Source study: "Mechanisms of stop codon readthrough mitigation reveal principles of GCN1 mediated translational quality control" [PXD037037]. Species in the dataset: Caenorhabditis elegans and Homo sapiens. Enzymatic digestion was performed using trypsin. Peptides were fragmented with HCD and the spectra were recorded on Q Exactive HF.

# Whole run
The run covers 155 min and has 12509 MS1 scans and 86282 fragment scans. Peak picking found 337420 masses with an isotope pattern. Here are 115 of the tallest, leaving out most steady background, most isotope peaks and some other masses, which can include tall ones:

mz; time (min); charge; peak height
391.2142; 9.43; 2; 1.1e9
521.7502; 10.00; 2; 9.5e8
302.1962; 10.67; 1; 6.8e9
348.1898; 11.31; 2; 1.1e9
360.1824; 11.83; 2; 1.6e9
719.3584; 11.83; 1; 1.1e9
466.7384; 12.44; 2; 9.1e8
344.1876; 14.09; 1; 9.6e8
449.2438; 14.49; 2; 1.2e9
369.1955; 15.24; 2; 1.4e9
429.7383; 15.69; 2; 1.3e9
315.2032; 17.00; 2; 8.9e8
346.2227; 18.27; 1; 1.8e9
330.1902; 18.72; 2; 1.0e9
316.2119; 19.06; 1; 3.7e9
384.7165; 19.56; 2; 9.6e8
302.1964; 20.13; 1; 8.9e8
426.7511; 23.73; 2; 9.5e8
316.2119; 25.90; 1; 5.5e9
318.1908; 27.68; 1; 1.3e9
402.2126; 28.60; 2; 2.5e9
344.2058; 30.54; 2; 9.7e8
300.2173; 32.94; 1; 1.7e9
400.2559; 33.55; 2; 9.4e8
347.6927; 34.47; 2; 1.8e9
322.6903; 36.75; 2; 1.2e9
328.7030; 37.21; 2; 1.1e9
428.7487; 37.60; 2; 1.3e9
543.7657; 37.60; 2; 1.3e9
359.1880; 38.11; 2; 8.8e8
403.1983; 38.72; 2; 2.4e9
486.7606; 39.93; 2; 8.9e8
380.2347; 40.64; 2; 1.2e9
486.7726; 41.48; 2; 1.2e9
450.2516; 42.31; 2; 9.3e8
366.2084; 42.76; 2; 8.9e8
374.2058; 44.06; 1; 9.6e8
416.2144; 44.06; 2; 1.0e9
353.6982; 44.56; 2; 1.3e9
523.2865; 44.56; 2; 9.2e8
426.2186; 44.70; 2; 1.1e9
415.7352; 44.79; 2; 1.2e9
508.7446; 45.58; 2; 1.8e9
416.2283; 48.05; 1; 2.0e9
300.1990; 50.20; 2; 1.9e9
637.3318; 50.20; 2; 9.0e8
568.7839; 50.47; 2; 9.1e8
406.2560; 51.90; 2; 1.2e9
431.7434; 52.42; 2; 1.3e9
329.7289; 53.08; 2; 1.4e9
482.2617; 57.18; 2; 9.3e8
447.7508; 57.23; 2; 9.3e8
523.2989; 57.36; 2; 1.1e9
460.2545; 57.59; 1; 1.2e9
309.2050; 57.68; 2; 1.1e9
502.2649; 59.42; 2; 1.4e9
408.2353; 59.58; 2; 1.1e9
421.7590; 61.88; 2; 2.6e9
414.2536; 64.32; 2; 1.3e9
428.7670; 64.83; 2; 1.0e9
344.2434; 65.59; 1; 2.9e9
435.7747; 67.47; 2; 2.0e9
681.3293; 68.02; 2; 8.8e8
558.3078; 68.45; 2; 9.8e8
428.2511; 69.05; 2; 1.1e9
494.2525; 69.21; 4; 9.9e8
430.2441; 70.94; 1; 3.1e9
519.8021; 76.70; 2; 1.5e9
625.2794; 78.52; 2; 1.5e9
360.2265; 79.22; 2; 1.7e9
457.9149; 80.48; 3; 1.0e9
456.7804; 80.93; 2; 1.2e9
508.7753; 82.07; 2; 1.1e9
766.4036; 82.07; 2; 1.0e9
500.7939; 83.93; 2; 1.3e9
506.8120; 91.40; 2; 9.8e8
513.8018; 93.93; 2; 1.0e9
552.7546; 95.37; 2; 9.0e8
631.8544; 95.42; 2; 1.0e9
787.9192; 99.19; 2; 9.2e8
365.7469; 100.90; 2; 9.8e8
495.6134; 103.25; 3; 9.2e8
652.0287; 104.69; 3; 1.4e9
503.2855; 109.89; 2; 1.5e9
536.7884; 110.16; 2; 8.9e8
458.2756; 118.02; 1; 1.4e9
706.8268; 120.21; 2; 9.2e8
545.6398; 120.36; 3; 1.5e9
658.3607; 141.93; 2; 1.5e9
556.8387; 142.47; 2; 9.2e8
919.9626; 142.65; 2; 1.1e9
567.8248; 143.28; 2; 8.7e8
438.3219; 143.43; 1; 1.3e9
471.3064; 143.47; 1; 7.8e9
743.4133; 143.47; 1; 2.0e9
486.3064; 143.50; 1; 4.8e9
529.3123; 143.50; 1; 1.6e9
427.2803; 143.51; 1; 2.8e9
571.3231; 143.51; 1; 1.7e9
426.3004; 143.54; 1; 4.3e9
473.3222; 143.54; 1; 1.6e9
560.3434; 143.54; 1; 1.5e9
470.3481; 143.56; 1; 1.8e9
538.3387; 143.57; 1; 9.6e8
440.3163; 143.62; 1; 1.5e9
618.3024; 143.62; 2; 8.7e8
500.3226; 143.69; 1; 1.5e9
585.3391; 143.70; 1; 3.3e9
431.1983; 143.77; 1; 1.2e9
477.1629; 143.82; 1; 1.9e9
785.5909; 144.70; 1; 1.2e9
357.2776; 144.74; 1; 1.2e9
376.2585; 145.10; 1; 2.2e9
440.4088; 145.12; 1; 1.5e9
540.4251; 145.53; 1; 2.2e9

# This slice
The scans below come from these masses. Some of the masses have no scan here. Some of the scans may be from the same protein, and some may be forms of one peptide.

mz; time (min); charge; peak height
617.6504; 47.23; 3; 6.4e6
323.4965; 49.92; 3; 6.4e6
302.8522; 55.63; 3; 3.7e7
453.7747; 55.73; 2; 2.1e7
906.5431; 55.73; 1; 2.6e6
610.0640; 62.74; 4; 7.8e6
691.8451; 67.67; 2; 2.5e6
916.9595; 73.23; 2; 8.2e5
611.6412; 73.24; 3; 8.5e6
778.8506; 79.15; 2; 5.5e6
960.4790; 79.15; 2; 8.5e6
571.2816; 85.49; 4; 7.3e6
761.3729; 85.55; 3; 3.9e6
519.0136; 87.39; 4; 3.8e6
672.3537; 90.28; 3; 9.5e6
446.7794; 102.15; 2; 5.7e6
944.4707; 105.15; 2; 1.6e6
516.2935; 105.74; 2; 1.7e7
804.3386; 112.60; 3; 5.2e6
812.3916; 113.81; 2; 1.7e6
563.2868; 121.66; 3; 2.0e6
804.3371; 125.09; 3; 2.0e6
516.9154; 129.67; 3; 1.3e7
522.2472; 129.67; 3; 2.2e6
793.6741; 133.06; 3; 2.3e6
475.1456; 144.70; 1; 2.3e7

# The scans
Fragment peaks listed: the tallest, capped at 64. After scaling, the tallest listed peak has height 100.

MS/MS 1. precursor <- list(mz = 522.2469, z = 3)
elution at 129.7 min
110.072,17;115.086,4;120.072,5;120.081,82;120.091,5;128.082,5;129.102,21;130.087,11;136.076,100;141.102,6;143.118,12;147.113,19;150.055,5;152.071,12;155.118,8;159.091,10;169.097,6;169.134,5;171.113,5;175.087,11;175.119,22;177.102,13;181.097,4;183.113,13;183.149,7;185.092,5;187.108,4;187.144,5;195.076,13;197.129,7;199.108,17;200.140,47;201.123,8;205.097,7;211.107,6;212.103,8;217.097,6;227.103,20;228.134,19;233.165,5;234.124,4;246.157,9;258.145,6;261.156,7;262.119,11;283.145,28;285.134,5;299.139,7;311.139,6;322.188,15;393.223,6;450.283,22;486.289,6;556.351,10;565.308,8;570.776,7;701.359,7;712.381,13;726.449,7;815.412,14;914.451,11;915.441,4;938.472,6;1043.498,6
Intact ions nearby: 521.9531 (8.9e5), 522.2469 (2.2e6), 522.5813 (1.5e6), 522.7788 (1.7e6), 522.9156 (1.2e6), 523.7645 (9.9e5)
Peaks accounted for: 147.11 is y1 +K; 450.28 is y3 +FR; 565.31 is y4 +D; 712.38 is y5 +F; 914.45 is y6 +W[+15.9949]; 1043.50 is y7 +E; 570.78 is y8^2+ +P; 311.14 is b2 +YF; 129.10 is y1-18; 130.09 is y1-17; 283.15 is a2; 120.08 is imm(F); 136.08 is imm(Y); 159.09 is imm(W)
Candidate sequences:
  YFNPEW[+15.9949]FDFRK (prob. 75%)

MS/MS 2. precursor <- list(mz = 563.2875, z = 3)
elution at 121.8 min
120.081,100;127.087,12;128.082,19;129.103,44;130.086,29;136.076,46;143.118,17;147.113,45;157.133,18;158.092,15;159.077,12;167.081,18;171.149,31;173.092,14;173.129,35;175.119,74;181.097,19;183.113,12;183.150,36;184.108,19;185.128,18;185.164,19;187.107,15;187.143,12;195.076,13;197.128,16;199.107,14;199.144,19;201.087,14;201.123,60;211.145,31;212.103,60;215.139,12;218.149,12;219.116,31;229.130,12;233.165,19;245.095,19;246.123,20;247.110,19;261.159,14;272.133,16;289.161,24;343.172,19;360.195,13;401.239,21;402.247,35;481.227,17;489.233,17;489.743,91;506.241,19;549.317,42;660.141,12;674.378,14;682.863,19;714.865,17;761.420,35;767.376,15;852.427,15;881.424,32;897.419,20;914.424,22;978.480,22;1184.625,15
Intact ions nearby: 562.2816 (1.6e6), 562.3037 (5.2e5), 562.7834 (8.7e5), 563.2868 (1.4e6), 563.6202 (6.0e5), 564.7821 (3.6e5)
Peaks accounted for: 147.11 is y1 +K; 674.38 is y5; 761.42 is y6 +S; 1184.63 is y9 +YFL; 714.87 is y11^2+ +PM[+15.9949]; 159.08 is b2 +AS; 129.10 is y1-18; 130.09 is y1-17; 682.86 is y11-64^2+; 120.08 is imm(F); 136.08 is imm(Y)
Candidate sequences:
  ASTPM[+15.9949]YFLSEEIRK (prob. 90%)

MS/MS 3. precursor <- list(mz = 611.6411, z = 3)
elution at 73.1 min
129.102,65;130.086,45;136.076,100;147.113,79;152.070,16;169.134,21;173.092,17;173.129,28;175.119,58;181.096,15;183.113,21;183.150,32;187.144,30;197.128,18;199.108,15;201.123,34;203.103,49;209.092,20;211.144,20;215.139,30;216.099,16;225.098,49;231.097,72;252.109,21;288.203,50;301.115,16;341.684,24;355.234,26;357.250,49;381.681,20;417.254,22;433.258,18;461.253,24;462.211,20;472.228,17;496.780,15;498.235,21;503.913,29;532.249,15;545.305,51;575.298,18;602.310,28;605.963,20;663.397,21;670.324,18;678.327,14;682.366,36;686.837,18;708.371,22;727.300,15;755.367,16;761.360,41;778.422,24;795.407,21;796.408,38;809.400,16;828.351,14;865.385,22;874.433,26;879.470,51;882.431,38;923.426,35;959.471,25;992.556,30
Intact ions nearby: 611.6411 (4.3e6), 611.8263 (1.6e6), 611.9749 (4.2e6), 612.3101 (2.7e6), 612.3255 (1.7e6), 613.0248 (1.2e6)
Peaks accounted for: 175.12 is y1 +R; 288.20 is y2 +L; 545.31 is y4 +QE; 682.37 is y5 +H; 341.68 is y5^2+; 796.41 is y6 +N; 959.47 is y7 +Y; 686.84 is y11^2+; 755.37 is y12^2+ +H; 503.91 is y12^3+; 461.25 is b4; 575.30 is b5 +N; 761.36 is b7 +GE; 678.33 is y11-17^2+; 183.11 is a2; 433.26 is a4; 605.96 is p-17^3+; 301.12 is internal NGE; 136.08 is imm(Y)
Candidate sequences:
  [-17.0265]-QVIHNGEIYNHQELR (prob. 99%)

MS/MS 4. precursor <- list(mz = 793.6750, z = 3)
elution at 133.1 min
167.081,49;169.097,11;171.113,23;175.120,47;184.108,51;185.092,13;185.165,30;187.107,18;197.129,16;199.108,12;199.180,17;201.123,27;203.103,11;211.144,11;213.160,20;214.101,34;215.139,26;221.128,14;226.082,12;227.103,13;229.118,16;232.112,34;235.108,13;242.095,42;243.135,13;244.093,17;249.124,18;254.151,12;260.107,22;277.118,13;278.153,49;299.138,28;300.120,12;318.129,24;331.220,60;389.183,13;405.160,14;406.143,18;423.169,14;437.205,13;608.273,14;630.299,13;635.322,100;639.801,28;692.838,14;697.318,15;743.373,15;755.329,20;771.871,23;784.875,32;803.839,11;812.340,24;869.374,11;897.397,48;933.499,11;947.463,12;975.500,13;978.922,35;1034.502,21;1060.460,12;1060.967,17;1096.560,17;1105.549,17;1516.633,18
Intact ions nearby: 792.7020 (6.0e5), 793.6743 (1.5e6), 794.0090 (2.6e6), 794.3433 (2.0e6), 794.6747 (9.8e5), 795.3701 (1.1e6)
Peaks accounted for: 278.15 is y2 +MK; 608.27 is y5 +SNE; 755.33 is y6 +F; 639.80 is y10^2+; 697.32 is y11^2+ +D; 812.34 is y13^2+ +DD; 897.40 is y15^2+ +GI; 978.92 is y16^2+ +Y; 1060.46 is y17^2+ +Y; 260.11 is b2 +QM; 423.17 is b3 +Y; 389.18 is y3-18; 242.10 is b2-18; 405.16 is b3-18; 406.14 is b3-17; 803.84 is b13-18^2+; 232.11 is a2; 1060.97 is y17^2+ isotope
Candidate sequences:
  QMYYGIDDDGRYFFSNEMK (prob. 99%)

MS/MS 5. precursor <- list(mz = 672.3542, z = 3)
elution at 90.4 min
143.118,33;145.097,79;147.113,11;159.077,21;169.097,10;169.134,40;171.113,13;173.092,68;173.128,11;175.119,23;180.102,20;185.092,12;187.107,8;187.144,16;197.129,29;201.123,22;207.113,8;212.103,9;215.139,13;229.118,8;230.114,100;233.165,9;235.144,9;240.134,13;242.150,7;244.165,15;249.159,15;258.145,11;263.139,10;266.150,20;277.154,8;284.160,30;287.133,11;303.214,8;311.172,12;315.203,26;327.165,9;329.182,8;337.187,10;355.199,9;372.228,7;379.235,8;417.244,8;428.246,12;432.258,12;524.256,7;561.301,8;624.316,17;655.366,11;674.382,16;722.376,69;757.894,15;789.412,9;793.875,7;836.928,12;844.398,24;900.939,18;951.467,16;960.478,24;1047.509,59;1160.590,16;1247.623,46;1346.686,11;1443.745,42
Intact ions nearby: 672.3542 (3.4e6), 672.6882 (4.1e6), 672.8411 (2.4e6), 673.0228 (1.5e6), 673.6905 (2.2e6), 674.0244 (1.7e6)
Peaks accounted for: 147.11 is y1 +K; 303.21 is y2 +R; 432.26 is y3 +E; 561.30 is y4 +E; 674.38 is y5 +L; 789.41 is y6 +D; 960.48 is y8 +GN; 1047.51 is y9 +S; 524.26 is y9^2+; 1160.59 is y10 +I; 1247.62 is y11 +S; 624.32 is y11^2+; 1346.69 is y12 +V; 1443.75 is y13 +P; 722.38 is y13^2+; 757.89 is y14^2+ +A; 836.93 is y16^2+ +SA; 173.09 is b2 +TA; 230.11 is b3 +G; 329.18 is y5-17^2+; 212.10 is b3-18; 145.10 is a2; 143.12 is internal GI-28; 159.08 is internal SA; 169.10 is internal AP; 169.13 is internal PV-28; 171.11 is internal GI; 173.13 is internal IS-28; 187.11 is internal VS; 197.13 is internal PV; 201.12 is internal IS; 229.12 is internal DL; 240.13 is internal AAP; 242.15 is internal AGI; 258.15 is internal GIS; 266.15 is internal PVS-18; 284.16 is internal PVS; 327.17 is internal SAAP; 355.20 is internal APVS
Candidate sequences:
  TAGISAAPVSISGNDLEERK (prob. 99%)

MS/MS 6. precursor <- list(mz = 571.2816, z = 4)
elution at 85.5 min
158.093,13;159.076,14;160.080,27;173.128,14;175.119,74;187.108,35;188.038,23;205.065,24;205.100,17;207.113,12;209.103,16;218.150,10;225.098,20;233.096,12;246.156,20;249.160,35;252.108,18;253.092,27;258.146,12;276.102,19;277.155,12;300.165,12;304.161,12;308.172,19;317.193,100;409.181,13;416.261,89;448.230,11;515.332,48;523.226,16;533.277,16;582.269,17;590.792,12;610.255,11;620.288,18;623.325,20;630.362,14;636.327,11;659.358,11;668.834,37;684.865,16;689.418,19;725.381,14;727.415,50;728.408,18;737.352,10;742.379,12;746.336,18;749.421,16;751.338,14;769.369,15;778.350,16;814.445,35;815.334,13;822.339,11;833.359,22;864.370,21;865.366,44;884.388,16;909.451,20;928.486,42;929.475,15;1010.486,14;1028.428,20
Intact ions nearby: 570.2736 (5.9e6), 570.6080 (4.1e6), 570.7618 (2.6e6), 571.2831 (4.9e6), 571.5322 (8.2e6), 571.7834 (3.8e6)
Peaks accounted for: 175.12 is y1 +R; 246.16 is y2 +A; 317.19 is y3 +A; 416.26 is y4 +V; 515.33 is y5 +V; 630.36 is y6 +D; 727.42 is y7 +P; 814.45 is y8 +S; 928.49 is y9 +N; 533.28 is y10^2+ +H; 590.79 is y11^2+ +D; 668.83 is y13^2+ +GV; 725.38 is y14^2+ +I; 205.07 is b2 +GM[+15.9949]; 276.10 is b3 +A; 746.34 is b7; 833.36 is b8 +S; 778.35 is b15^2+; 884.39 is b17^2+ +PD; 158.09 is y1-17; 300.17 is y3-17; 582.27 is y11-17^2+; 448.23 is b5-64; 769.37 is b8-64; 225.10 is internal HS; 252.11 is internal HN; 253.09 is internal DH; 258.15 is internal SIG; 308.17 is internal AVH
Candidate sequences:
  GM[+15.9949]AVHSFSIGVDHNSPDVVAAR (prob. 99%)

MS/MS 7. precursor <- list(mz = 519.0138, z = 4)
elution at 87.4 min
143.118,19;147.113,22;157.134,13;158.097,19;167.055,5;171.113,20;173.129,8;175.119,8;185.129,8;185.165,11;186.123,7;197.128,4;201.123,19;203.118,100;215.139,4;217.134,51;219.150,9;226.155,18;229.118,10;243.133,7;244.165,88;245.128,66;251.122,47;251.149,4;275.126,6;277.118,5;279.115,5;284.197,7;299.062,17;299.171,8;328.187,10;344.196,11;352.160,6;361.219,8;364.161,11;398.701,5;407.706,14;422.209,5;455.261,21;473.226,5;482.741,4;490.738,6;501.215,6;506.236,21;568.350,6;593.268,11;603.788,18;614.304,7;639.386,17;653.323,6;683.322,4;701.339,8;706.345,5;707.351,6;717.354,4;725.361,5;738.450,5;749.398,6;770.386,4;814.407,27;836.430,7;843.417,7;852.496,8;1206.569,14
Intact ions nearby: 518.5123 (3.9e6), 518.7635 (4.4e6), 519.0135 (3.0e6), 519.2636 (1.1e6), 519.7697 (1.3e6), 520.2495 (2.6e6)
Peaks accounted for: 147.11 is y1 +K; 244.17 is y2 +P; 749.40 is y7; 836.43 is y8 +S; 725.36 is y13^2+; 279.12 is b2 +FM; 226.16 is y2-18; 701.34 is b6-18; 251.12 is a2; 344.20 is internal PFV; 352.16 is internal HVD; 364.16 is internal PEH; 506.24 is internal PGHVD; 614.30 is internal PEHHL; 707.35 is internal PFVPEH
Candidate sequences:
  FMPFVPEHHLSPGHVDPK with an M+2 precursor (prob. 85%)

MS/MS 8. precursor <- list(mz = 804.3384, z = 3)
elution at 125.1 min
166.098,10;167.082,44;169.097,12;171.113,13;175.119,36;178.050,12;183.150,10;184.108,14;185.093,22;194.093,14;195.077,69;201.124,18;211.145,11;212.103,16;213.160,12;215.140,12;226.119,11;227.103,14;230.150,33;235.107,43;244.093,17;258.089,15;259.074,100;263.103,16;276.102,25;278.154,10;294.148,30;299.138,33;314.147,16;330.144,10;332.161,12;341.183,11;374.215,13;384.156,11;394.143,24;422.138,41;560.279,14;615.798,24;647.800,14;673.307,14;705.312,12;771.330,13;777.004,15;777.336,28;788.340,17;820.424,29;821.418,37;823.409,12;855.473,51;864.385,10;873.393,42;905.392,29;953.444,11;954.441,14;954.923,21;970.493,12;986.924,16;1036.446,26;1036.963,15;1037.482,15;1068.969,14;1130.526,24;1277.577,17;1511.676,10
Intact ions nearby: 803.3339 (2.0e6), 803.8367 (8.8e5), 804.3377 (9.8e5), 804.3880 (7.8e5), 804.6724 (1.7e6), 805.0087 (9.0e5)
Peaks accounted for: 294.15 is y2 +M[+15.9949]K; 771.33 is y6; 647.80 is y10^2+; 705.31 is y11^2+ +D; 905.39 is y15^2+; 986.92 is y16^2+ +Y; 276.10 is b2 +QM[+15.9949]; 230.15 is y2-64; 615.80 is y10-64^2+; 873.39 is y15-64^2+; 954.92 is y16-64^2+; 212.10 is b2-64; 258.09 is b2-18; 259.07 is b2-17; 422.14 is b3-17; 384.16 is internal YYG
Candidate sequences:
  QM[+15.9949]YYGIDDDGRYFFSNEM[+15.9949]K (prob. 90%)

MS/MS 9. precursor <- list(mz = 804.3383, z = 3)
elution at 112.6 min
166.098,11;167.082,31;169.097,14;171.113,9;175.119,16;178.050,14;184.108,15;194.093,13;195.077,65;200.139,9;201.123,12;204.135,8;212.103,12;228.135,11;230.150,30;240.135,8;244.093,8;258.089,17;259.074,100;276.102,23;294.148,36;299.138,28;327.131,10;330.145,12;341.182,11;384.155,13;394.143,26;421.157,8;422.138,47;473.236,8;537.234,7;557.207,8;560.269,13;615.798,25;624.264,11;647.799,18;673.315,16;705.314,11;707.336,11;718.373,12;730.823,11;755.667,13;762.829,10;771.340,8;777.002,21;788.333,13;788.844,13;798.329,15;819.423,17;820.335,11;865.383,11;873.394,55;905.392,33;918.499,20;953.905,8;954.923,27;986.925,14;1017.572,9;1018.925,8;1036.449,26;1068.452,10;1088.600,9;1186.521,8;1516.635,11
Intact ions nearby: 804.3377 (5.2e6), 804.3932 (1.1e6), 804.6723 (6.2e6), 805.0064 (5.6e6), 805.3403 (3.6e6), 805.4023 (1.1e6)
Same precursor as scan 8, but 13 min earlier. Shared peaks include that scan's b2, y2, y6, y10^2+, y11^2+, y15^2+ and y16^2+.
Peaks accounted for: 294.15 is y2 +M[+15.9949]K; 212.10 is y3^2+ +E; 537.23 is y4 +N; 624.26 is y5 +S; 771.34 is y6 +F; 647.80 is y10^2+; 705.31 is y11^2+ +D; 762.83 is y12^2+ +D; 820.34 is y13^2+ +D; 905.39 is y15^2+ +GI; 986.93 is y16^2+ +Y; 1068.45 is y17^2+ +Y; 276.10 is b2 +QM[+15.9949]; 230.15 is y2-64; 473.24 is y4-64; 560.27 is y5-64; 707.34 is y6-64; 615.80 is y10-64^2+; 673.32 is y11-64^2+; 730.82 is y12-64^2+; 873.39 is y15-64^2+; 954.92 is y16-64^2+; 258.09 is b2-18; 259.07 is b2-17; 421.16 is b3-18; 422.14 is b3-17; 798.33 is p-18^3+; 384.16 is internal YYG
Candidate sequences:
  QM[+15.9949]YYGIDDDGRYFFSNEM[+15.9949]K (prob. 99%)

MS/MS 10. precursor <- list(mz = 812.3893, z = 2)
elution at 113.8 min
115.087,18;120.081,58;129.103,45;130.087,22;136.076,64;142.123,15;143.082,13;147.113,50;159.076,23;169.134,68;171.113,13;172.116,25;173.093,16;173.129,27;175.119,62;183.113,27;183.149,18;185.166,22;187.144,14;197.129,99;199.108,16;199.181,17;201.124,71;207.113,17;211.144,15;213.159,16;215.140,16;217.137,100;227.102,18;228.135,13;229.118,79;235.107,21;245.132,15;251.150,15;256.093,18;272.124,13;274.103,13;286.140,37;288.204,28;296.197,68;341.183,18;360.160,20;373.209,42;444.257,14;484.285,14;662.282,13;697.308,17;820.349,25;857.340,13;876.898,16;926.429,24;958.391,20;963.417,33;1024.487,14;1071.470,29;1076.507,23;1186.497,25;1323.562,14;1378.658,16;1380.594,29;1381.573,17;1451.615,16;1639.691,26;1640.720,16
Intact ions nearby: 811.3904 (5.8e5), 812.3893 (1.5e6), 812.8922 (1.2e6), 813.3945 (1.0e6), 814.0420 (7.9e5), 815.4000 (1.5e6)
Peaks accounted for: 175.12 is y1 +R; 288.20 is y2 +L; 963.42 is y8; 1076.51 is y9 +I; 235.11 is b2 +YA; 207.11 is a2; 136.08 is imm(Y)
Candidate sequences:
  YAEALIGEQDMDLR (prob. 90%)

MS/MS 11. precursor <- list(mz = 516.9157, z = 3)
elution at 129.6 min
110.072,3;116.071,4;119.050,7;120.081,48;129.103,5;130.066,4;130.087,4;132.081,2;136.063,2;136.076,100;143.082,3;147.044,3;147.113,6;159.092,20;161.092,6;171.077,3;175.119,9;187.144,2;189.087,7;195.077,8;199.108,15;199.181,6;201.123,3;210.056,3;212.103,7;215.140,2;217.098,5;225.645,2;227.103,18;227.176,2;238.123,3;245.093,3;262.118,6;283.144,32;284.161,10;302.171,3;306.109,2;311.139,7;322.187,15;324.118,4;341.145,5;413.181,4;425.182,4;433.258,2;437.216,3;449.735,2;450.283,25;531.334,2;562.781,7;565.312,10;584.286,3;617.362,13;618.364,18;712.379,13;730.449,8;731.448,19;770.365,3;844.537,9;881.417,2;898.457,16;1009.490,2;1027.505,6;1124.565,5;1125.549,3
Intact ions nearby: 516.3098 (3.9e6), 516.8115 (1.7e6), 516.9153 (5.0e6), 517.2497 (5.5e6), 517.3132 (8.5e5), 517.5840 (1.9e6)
Peaks accounted for: 147.11 is y1 +K; 450.28 is y3 +FR; 225.65 is y3^2+; 565.31 is y4 +D; 712.38 is y5 +F; 898.46 is y6 +W; 449.74 is y6^2+; 1027.51 is y7 +E; 562.78 is y8^2+ +P; 311.14 is b2 +YF; 425.18 is b3 +N; 129.10 is y1-18; 130.09 is y1-17; 433.26 is y3-17; 1009.49 is y7-18; 283.14 is a2; 199.11 is internal PE-28; 212.10 is internal NP; 227.10 is internal PE; 262.12 is internal FN; 341.15 is internal NPE; 413.18 is internal PEW; 120.08 is imm(F); 136.08 is imm(Y); 159.09 is imm(W)
Candidate sequences:
  YFNPEWFDFRK (prob. 99%)

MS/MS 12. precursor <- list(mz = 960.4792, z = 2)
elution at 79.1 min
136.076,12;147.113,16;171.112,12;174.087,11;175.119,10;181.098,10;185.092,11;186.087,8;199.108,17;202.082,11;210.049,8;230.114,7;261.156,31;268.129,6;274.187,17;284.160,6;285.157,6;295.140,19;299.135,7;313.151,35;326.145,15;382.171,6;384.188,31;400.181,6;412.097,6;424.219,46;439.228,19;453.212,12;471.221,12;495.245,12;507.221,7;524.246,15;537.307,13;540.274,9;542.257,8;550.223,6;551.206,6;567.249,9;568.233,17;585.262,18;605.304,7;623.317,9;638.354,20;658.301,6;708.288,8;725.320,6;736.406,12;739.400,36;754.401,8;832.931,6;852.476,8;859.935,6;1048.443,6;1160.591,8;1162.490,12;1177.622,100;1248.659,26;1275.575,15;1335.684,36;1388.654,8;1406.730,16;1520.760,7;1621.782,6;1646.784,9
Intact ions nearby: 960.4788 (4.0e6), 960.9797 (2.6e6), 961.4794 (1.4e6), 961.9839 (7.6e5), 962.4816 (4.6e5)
Peaks accounted for: 147.11 is y1 +K; 495.25 is y5; 658.30 is y6 +Y; 1048.44 is y10; 1162.49 is y11 +N; 1275.58 is y12 +L; 1388.65 is y13 +I; 284.16 is b3-18; 136.08 is imm(Y)
Candidate sequences:
  VTTTQILNSSSEYSSSSK with an M+1 precursor (prob. 85%)

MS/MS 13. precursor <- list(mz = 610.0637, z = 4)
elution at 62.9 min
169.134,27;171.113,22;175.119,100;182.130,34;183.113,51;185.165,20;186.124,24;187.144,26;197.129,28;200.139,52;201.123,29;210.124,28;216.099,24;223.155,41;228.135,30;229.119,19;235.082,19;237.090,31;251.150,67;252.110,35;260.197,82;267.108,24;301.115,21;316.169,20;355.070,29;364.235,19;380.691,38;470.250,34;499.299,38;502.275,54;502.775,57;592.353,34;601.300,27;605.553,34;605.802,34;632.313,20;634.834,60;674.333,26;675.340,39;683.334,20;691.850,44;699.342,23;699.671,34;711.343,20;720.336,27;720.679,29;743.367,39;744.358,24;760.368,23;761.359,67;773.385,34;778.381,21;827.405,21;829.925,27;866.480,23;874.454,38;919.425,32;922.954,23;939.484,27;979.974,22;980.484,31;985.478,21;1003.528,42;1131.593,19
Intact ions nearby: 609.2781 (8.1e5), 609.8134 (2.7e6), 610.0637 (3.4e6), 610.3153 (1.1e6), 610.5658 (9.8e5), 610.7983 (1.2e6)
Peaks accounted for: 260.20 is y2 +LK; 1003.53 is y8; 502.28 is y8^2+; 1131.59 is y9 +Q; 634.83 is y10^2+ +H; 691.85 is y11^2+ +N; 773.39 is y12^2+ +Y; 829.93 is y13^2+ +I; 922.95 is y15^2+ +GE; 979.97 is y16^2+ +N; 699.34 is y17^3+ +H; 228.14 is b2 +QV; 778.38 is b7; 683.33 is b17^3+; 210.12 is b2-18; 632.31 is b6-17; 316.17 is b6-18^2+; 760.37 is b7-18; 761.36 is b7-17; 380.69 is b7-18^2+; 874.45 is b8-17; 200.14 is a2; 605.55 is p-17^4+; 301.12 is internal NGE; 502.78 is y8^2+ isotope; 605.80 is p-17^4+ isotope; 699.67 is y17^3+ isotope; 980.48 is y16^2+ isotope
Candidate sequences:
  QVIHNGEIYNHQELRDTELK with an M+1 precursor (prob. 99%)

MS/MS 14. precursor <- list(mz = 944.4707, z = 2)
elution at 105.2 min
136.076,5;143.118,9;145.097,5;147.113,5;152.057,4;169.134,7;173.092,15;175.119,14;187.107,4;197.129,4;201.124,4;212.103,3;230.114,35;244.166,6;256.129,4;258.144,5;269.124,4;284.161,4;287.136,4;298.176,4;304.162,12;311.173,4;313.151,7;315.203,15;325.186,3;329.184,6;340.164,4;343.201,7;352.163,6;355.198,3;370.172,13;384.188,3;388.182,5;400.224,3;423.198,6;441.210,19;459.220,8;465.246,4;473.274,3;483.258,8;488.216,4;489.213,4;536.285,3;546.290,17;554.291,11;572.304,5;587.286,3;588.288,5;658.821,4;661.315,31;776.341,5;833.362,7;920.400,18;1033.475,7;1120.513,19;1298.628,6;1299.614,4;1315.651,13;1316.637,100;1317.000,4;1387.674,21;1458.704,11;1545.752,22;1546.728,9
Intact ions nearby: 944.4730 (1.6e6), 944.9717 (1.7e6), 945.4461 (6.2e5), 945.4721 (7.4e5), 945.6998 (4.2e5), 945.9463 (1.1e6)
Relative to scan 5, this peptide measures about 127.11 Da lighter. Recurring here: scan 5's b2 and b3. Moved by the same mass: scan 5's y8 to 833.36 (y7 here), y9 to 920.40 (y8 here), y10 to 1033.48 (y9 here), y11 to 1120.51 (y10 here), y13 to 1316.64 (y12 here).
Peaks accounted for: 175.12 is y1 +R; 304.16 is y2 +E; 546.29 is y4 +LE; 661.32 is y5 +D; 776.34 is y6 +N[+0.9840]; 833.36 is y7 +G; 920.40 is y8 +S; 1033.48 is y9 +I; 1120.51 is y10 +S; 1316.64 is y12 +PV; 658.82 is y12^2+; 1387.67 is y13 +A; 1458.70 is y14 +A; 1545.75 is y15 +S; 173.09 is b2 +TA; 230.11 is b3 +G; 343.20 is b4 +I; 572.30 is b7 +SAA; 287.14 is y2-17; 1298.63 is y12-18; 1299.61 is y12-17; 212.10 is b3-18; 325.19 is b4-18; 483.26 is b6-18; 554.29 is b7-18; 145.10 is a2; 315.20 is a4; 169.13 is internal PV-28; 187.11 is internal VS; 197.13 is internal PV; 201.12 is internal IS; 258.14 is internal GIS; 284.16 is internal PVS; 329.18 is internal AGIS; 355.20 is internal APVS
Candidate sequences:
  TAGISAAPVSISGN[+0.9840]DLEER (prob. 99%)

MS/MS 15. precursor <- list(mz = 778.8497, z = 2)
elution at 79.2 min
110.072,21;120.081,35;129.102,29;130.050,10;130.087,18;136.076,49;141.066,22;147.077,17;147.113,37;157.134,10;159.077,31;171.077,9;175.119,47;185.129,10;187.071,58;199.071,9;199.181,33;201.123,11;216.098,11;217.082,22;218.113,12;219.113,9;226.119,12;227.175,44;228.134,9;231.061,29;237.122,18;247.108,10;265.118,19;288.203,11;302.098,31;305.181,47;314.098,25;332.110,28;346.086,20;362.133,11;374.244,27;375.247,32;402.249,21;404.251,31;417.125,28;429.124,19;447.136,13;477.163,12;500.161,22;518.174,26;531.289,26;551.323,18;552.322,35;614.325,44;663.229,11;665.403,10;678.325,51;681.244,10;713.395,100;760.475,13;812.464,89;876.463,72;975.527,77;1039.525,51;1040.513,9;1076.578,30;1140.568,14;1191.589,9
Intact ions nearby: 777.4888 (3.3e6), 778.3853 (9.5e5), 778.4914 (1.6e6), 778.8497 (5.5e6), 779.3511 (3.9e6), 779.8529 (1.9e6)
Peaks accounted for: 175.12 is y1 +R; 288.20 is y2 +L; 402.25 is y3 +N; 531.29 is y4 +E; 678.33 is y5 +M[+15.9949]; 876.46 is y7 +VV; 1039.53 is y8 +Y; 1140.57 is y9 +T; 187.07 is b2 +AD; 302.10 is b3 +D; 417.13 is b4 +D; 518.17 is b5 +T; 614.33 is y5-64; 713.40 is y6-64; 812.46 is y7-64; 975.53 is y8-64; 1076.58 is y9-64; 500.16 is b5-18; 663.23 is b6-18; 159.08 is a2; 314.10 is internal DDT-18; 332.11 is internal DDT; 346.09 is internal DDD; 447.14 is internal DDDT; 136.08 is imm(Y)
Candidate sequences:
  ADDDTYVVM[+15.9949]ENLR (prob. 99%)

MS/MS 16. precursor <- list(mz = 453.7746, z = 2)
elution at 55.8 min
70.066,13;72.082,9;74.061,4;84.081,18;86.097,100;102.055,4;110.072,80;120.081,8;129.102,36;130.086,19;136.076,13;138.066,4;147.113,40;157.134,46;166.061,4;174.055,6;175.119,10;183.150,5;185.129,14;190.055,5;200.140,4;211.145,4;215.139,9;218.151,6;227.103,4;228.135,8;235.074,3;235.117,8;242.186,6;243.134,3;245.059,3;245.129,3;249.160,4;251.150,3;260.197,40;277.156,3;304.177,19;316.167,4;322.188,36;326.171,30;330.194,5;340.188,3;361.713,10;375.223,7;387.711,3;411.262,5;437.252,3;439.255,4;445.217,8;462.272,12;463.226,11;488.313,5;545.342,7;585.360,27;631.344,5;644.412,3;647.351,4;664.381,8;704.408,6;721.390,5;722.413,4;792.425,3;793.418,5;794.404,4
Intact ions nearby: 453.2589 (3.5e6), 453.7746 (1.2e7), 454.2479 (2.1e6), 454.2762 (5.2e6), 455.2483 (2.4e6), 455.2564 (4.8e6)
Peaks accounted for: 147.11 is y1 +K; 260.20 is y2 +L; 375.22 is y3 +D; 488.31 is y4 +L; 585.36 is y5 +P; 722.41 is y6 +H; 361.71 is y6^2+; 185.13 is b2 +AI; 322.19 is b3 +H; 647.35 is b6 +PLD; 129.10 is y1-18; 130.09 is y1-17; 242.19 is y2-18; 704.41 is y6-18; 304.18 is b3-18; 157.13 is a2; 183.15 is internal PL-28; 211.15 is internal PL; 235.12 is internal HP; 251.15 is internal IH; 326.17 is internal PLD; 439.26 is internal PLDL; 70.07 is imm(P); 84.08 is imm(K-17); 86.10 is imm(L/I); 110.07 is imm(H)
Candidate sequences:
  AIHPLDLK (prob. 99%)

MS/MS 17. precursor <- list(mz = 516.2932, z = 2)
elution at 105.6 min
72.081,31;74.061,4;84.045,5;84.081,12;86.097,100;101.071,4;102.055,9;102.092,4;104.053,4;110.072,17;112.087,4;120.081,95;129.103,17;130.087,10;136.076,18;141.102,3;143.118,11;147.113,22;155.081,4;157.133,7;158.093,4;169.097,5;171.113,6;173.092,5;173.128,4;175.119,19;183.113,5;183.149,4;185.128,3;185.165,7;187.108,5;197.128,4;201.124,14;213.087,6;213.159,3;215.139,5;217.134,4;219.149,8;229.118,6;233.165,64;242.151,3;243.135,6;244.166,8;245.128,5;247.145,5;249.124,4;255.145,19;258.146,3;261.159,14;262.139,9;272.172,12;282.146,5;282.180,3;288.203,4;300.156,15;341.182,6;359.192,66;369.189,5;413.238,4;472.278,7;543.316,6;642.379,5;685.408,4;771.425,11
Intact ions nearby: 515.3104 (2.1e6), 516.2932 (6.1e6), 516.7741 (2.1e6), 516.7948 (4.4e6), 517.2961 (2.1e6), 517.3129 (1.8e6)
Peaks accounted for: 147.11 is y1 +K; 262.14 is y2 +D; 359.19 is y3 +P; 472.28 is y4 +L; 543.32 is y5 +A; 642.38 is y6 +V; 771.43 is y7 +E; 261.16 is b2 +FI; 129.10 is y1-18; 130.09 is y1-17; 341.18 is y3-18; 233.17 is a2; 143.12 is internal VA-28; 157.13 is internal AL-28; 171.11 is internal VA; 185.13 is internal AL; 201.12 is internal EV-28; 213.09 is internal PD; 215.14 is internal IE-28; 229.12 is internal EV; 243.14 is internal IE; 282.15 is internal EVA-18; 282.18 is internal ALP; 300.16 is internal EVA; 413.24 is internal IEVA; 72.08 is imm(V); 84.05 is imm(E-18); 84.08 is imm(K-17); 86.10 is imm(L/I); 102.06 is imm(E); 120.08 is imm(F)
Candidate sequences:
  FIEVALPDK (prob. 99%)

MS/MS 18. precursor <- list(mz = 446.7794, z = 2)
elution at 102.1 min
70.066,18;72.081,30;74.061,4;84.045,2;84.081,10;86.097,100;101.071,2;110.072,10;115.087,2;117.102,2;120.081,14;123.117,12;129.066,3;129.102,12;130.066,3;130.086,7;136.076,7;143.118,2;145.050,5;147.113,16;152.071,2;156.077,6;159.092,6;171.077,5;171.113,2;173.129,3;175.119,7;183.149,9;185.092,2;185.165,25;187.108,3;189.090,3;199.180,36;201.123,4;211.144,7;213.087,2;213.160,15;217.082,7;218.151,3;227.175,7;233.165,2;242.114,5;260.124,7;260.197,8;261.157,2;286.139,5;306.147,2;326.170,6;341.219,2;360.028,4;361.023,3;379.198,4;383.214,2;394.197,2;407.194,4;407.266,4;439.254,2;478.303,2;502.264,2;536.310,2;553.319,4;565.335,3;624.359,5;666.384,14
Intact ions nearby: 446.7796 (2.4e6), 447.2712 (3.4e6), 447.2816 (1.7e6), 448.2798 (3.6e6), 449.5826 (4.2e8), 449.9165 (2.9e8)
Peaks accounted for: 147.11 is y1 +K; 260.20 is y2 +L; 407.27 is y3 +F; 478.30 is y4 +A; 565.34 is y5 +S; 666.38 is y6 +T; 227.18 is b2 +LI; 129.10 is y1-18; 130.09 is y1-17; 199.18 is a2; 233.17 is internal FL-28; 242.11 is internal TSA-18; 260.12 is internal TSA; 261.16 is internal FL; 306.15 is internal SAF; 407.19 is internal TSAF; 74.06 is imm(T); 84.08 is imm(K-17); 86.10 is imm(L/I); 120.08 is imm(F)
Candidate sequences:
  LITSAFLK (prob. 99%)

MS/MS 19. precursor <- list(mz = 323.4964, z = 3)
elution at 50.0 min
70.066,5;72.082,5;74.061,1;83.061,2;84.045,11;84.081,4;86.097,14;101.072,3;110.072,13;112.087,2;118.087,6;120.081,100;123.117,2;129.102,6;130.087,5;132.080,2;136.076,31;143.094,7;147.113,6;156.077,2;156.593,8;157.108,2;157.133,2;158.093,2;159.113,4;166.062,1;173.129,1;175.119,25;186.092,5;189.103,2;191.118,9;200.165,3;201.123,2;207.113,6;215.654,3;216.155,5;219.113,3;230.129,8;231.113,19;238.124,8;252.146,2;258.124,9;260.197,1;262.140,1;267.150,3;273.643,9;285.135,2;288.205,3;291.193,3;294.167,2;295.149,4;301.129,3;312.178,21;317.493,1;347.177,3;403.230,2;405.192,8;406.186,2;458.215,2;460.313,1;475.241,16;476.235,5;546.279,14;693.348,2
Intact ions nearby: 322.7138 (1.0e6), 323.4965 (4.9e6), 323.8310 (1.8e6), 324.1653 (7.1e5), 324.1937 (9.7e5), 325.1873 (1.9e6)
Peaks accounted for: 175.12 is y1 +R; 312.18 is y2 +H; 156.59 is y2^2+; 475.24 is y3 +Y; 238.12 is y3^2+; 546.28 is y4 +A; 273.64 is y4^2+; 693.35 is y5 +F; 347.18 is y5^2+; 157.11 is y1-18; 158.09 is y1-17; 294.17 is y2-18; 295.15 is y2-17; 458.22 is y3-17; 258.12 is b2-18; 405.19 is b3-18; 101.07 is a1; 317.49 is p-18^3+; 191.12 is internal FA-28; 219.11 is internal FA; 301.13 is internal YH; 84.05 is imm(Q-17); 110.07 is imm(H); 112.09 is imm(R-17); 120.08 is imm(F); 136.08 is imm(Y)
Candidate sequences:
  QFFAYHR (prob. 99%)

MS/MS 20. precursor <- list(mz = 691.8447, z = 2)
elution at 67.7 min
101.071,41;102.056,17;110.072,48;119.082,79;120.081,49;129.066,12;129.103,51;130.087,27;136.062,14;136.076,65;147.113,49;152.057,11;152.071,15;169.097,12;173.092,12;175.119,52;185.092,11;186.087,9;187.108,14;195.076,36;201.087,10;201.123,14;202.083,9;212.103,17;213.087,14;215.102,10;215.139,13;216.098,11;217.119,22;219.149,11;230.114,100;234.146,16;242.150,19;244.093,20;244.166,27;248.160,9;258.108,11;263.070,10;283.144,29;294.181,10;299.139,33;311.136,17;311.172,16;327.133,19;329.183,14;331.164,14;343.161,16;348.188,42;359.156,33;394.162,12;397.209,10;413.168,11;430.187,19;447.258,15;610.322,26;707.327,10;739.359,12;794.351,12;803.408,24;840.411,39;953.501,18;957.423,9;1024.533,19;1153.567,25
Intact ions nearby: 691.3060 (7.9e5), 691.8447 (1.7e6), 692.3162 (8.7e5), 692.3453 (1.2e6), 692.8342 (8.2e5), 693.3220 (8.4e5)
Peaks accounted for: 147.11 is y1 +K; 234.15 is y2 +S; 348.19 is y3 +N; 447.26 is y4 +V; 610.32 is y5 +Y; 739.36 is y6 +E; 840.41 is y7 +T; 953.50 is y8 +I; 1024.53 is y9 +A; 1153.57 is y10 +E; 230.11 is b2 +TQ; 359.16 is b3 +E; 430.19 is b4 +A; 129.10 is y1-18; 130.09 is y1-17; 217.12 is y2-17; 212.10 is b2-18; 213.09 is b2-17; 413.17 is b4-17; 331.16 is a3; 394.16 is internal TEY; 101.07 is imm(Q); 102.06 is imm(E); 136.08 is imm(Y)
Candidate sequences:
  TQEAITEYVNSK (prob. 99%)

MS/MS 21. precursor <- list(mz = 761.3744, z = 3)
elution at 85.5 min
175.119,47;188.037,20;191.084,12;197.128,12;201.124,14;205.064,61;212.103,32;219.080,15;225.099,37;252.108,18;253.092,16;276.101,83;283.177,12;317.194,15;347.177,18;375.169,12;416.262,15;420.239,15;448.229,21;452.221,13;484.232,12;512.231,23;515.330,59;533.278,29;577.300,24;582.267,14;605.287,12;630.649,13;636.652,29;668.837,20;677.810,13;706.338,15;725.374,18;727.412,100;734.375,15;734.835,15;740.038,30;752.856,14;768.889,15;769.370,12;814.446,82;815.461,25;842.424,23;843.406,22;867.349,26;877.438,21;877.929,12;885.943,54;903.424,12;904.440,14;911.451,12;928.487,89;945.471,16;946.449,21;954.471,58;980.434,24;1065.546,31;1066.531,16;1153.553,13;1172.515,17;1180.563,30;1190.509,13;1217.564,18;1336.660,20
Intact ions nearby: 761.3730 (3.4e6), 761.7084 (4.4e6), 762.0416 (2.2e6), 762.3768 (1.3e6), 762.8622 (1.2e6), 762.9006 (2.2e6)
The same neutral mass as scan 6, in a different charge state and at about the same time. Shared peaks include that scan's y4, y5, y7, y8, y9, y10^2+, y13^2+ and y14^2+.
Peaks accounted for: 175.12 is y1 +R; 317.19 is y3 +AA; 416.26 is y4 +V; 515.33 is y5 +V; 727.41 is y7 +PD; 814.45 is y8 +S; 928.49 is y9 +N; 1065.55 is y10 +H; 533.28 is y10^2+; 1180.56 is y11 +D; 1336.66 is y13 +GV; 668.84 is y13^2+; 725.37 is y14^2+ +I; 768.89 is y15^2+ +S; 842.42 is y16^2+ +F; 885.94 is y17^2+ +S; 954.47 is y18^2+ +H; 205.06 is b2 +GM[+15.9949]; 276.10 is b3 +A; 375.17 is b4 +V; 512.23 is b5 +H; 946.45 is b9; 1217.56 is b12 +GVD; 677.81 is b13^2+ +H; 734.84 is b14^2+ +N; 911.45 is y9-17; 877.44 is y17-17^2+; 945.47 is y18-18^2+; 212.10 is b3-64; 448.23 is b5-64; 347.18 is a4; 484.23 is a5; 740.04 is p-64^3+; 191.08 is internal M[+15.9949]A-28; 201.12 is internal SI; 219.08 is internal M[+15.9949]A; 225.10 is internal HS; 252.11 is internal HN; 253.09 is internal DH
Candidate sequences:
  GM[+15.9949]AVHSFSIGVDHNSPDVVAAR (prob. 99%)

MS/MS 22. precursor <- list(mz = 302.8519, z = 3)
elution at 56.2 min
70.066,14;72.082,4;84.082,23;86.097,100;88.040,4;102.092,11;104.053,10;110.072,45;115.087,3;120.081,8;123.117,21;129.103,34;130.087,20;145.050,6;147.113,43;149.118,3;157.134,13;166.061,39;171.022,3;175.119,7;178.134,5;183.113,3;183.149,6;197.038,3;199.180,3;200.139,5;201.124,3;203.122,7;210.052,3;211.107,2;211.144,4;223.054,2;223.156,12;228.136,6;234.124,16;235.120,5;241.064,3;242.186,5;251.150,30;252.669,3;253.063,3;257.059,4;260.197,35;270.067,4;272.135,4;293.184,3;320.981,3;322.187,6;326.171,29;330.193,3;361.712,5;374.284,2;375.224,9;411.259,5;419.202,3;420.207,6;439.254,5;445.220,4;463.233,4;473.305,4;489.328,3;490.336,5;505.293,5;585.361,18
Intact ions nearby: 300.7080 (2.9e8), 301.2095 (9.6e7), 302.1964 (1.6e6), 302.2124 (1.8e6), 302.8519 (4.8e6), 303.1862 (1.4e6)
The same neutral mass as scan 16, at another charge and at about the same time. Shared peaks include that scan's b3, y1, y2, y3, y5 and y6^2+.
Peaks accounted for: 147.11 is y1 +K; 260.20 is y2 +L; 375.22 is y3 +D; 585.36 is y5 +PL; 293.18 is y5^2+; 361.71 is y6^2+ +H; 322.19 is b3 +AIH; 129.10 is y1-18; 130.09 is y1-17; 242.19 is y2-18; 157.13 is a2; 183.15 is internal PL-28; 211.14 is internal PL; 223.16 is internal IH-28; 235.12 is internal HP; 251.15 is internal IH; 326.17 is internal PLD; 439.25 is internal PLDL; 463.23 is internal HPLD; 70.07 is imm(P); 84.08 is imm(K-17); 86.10 is imm(L/I); 88.04 is imm(D); 110.07 is imm(H)
Candidate sequences:
  AIHPLDLK (prob. 99%)

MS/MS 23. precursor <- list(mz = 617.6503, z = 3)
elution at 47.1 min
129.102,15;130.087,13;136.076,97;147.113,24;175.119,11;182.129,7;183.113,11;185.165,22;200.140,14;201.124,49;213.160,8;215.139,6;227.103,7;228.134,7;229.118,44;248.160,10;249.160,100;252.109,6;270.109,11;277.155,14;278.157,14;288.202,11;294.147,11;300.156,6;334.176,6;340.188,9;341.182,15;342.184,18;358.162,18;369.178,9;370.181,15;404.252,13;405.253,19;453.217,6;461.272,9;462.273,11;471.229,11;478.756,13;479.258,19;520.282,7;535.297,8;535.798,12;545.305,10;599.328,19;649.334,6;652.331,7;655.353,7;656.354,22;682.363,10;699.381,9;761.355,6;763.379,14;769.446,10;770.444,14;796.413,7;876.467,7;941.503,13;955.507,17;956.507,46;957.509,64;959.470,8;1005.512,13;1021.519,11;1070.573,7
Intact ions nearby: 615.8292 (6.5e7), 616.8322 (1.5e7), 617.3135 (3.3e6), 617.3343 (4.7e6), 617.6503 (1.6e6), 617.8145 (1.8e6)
Peaks accounted for: 175.12 is y1 +R; 288.20 is y2 +L; 545.31 is y4 +QE; 682.36 is y5 +H; 796.41 is y6 +N; 959.47 is y7 +Y; 228.13 is b2 +QV; 649.33 is b6; 471.23 is y7-18^2+; 761.36 is b7-17; 200.14 is a2; 136.08 is imm(Y)
Candidate sequences:
  QVIHNGEIYNHQELR with an M+1 precursor (prob. 85%)

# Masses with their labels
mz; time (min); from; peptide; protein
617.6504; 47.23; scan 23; QVIHNGEIYNHQELR with an M+1 precursor; asns-2
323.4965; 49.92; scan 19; QFFAYHR; chch-3
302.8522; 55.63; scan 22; AIHPLDLK; asns-2
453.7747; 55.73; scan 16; AIHPLDLK; asns-2
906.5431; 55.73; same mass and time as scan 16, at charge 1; AIHPLDLK; asns-2
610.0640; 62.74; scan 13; QVIHNGEIYNHQELRDTELK with an M+1 precursor; asns-2
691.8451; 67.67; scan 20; TQEAITEYVNSK; cpr-4
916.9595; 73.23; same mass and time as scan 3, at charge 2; [-17.0265]-QVIHNGEIYNHQELR; asns-2
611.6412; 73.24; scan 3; [-17.0265]-QVIHNGEIYNHQELR; asns-2
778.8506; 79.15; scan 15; ADDDTYVVM[+15.9949]ENLR; C38H2.2
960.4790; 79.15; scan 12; VTTTQILNSSSEYSSSSK with an M+1 precursor; mrck-1
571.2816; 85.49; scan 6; GM[+15.9949]AVHSFSIGVDHNSPDVVAAR; asns-2
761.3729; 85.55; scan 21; GM[+15.9949]AVHSFSIGVDHNSPDVVAAR; asns-2
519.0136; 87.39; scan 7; FMPFVPEHHLSPGHVDPK with an M+2 precursor; C38H2.2
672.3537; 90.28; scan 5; TAGISAAPVSISGNDLEERK; chch-3
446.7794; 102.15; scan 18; LITSAFLK; otub-1
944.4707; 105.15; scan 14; TAGISAAPVSISGN[+0.9840]DLEER; chch-3
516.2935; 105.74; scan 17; FIEVALPDK; C38H2.2
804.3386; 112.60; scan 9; QM[+15.9949]YYGIDDDGRYFFSNEM[+15.9949]K; asns-2
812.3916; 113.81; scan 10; YAEALIGEQDMDLR; ecps-1
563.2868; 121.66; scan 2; ASTPM[+15.9949]YFLSEEIRK; asns-2
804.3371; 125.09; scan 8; QM[+15.9949]YYGIDDDGRYFFSNEM[+15.9949]K; asns-2
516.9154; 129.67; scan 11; YFNPEWFDFRK; asns-2
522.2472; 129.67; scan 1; YFNPEW[+15.9949]FDFRK (uncertain); asns-2, if the peptide is right
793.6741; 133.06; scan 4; QMYYGIDDDGRYFFSNEMK; asns-2
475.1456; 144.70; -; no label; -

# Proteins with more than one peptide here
- Scans 2, 3, 4, 6, 8, 9, 11, 13, 16, 21, 22 and 23: 7 peptides of Asparagine synthetase [glutamine-hydrolyzing] (asns-2, Q21463). These scans cover residues 74-93, 147-165, 194-212, 257-278 and 319-332 of its 567 residues. Scan 1 may belong here too.
- Scans 5, 14 and 19: 3 peptides of MICOS complex subunit MIC19 (chch-3, Q21551). These scans cover residues 84-103 and 116-122 of its 169 residues.
- Scans 7, 15 and 17: 3 peptides of Glycoprotein-N-acetylgalactosamine 3-beta-galactosyltransferase 1 (C38H2.2, Q18515). These scans cover residues 185-197, 240-248 and 286-303 of its 389 residues.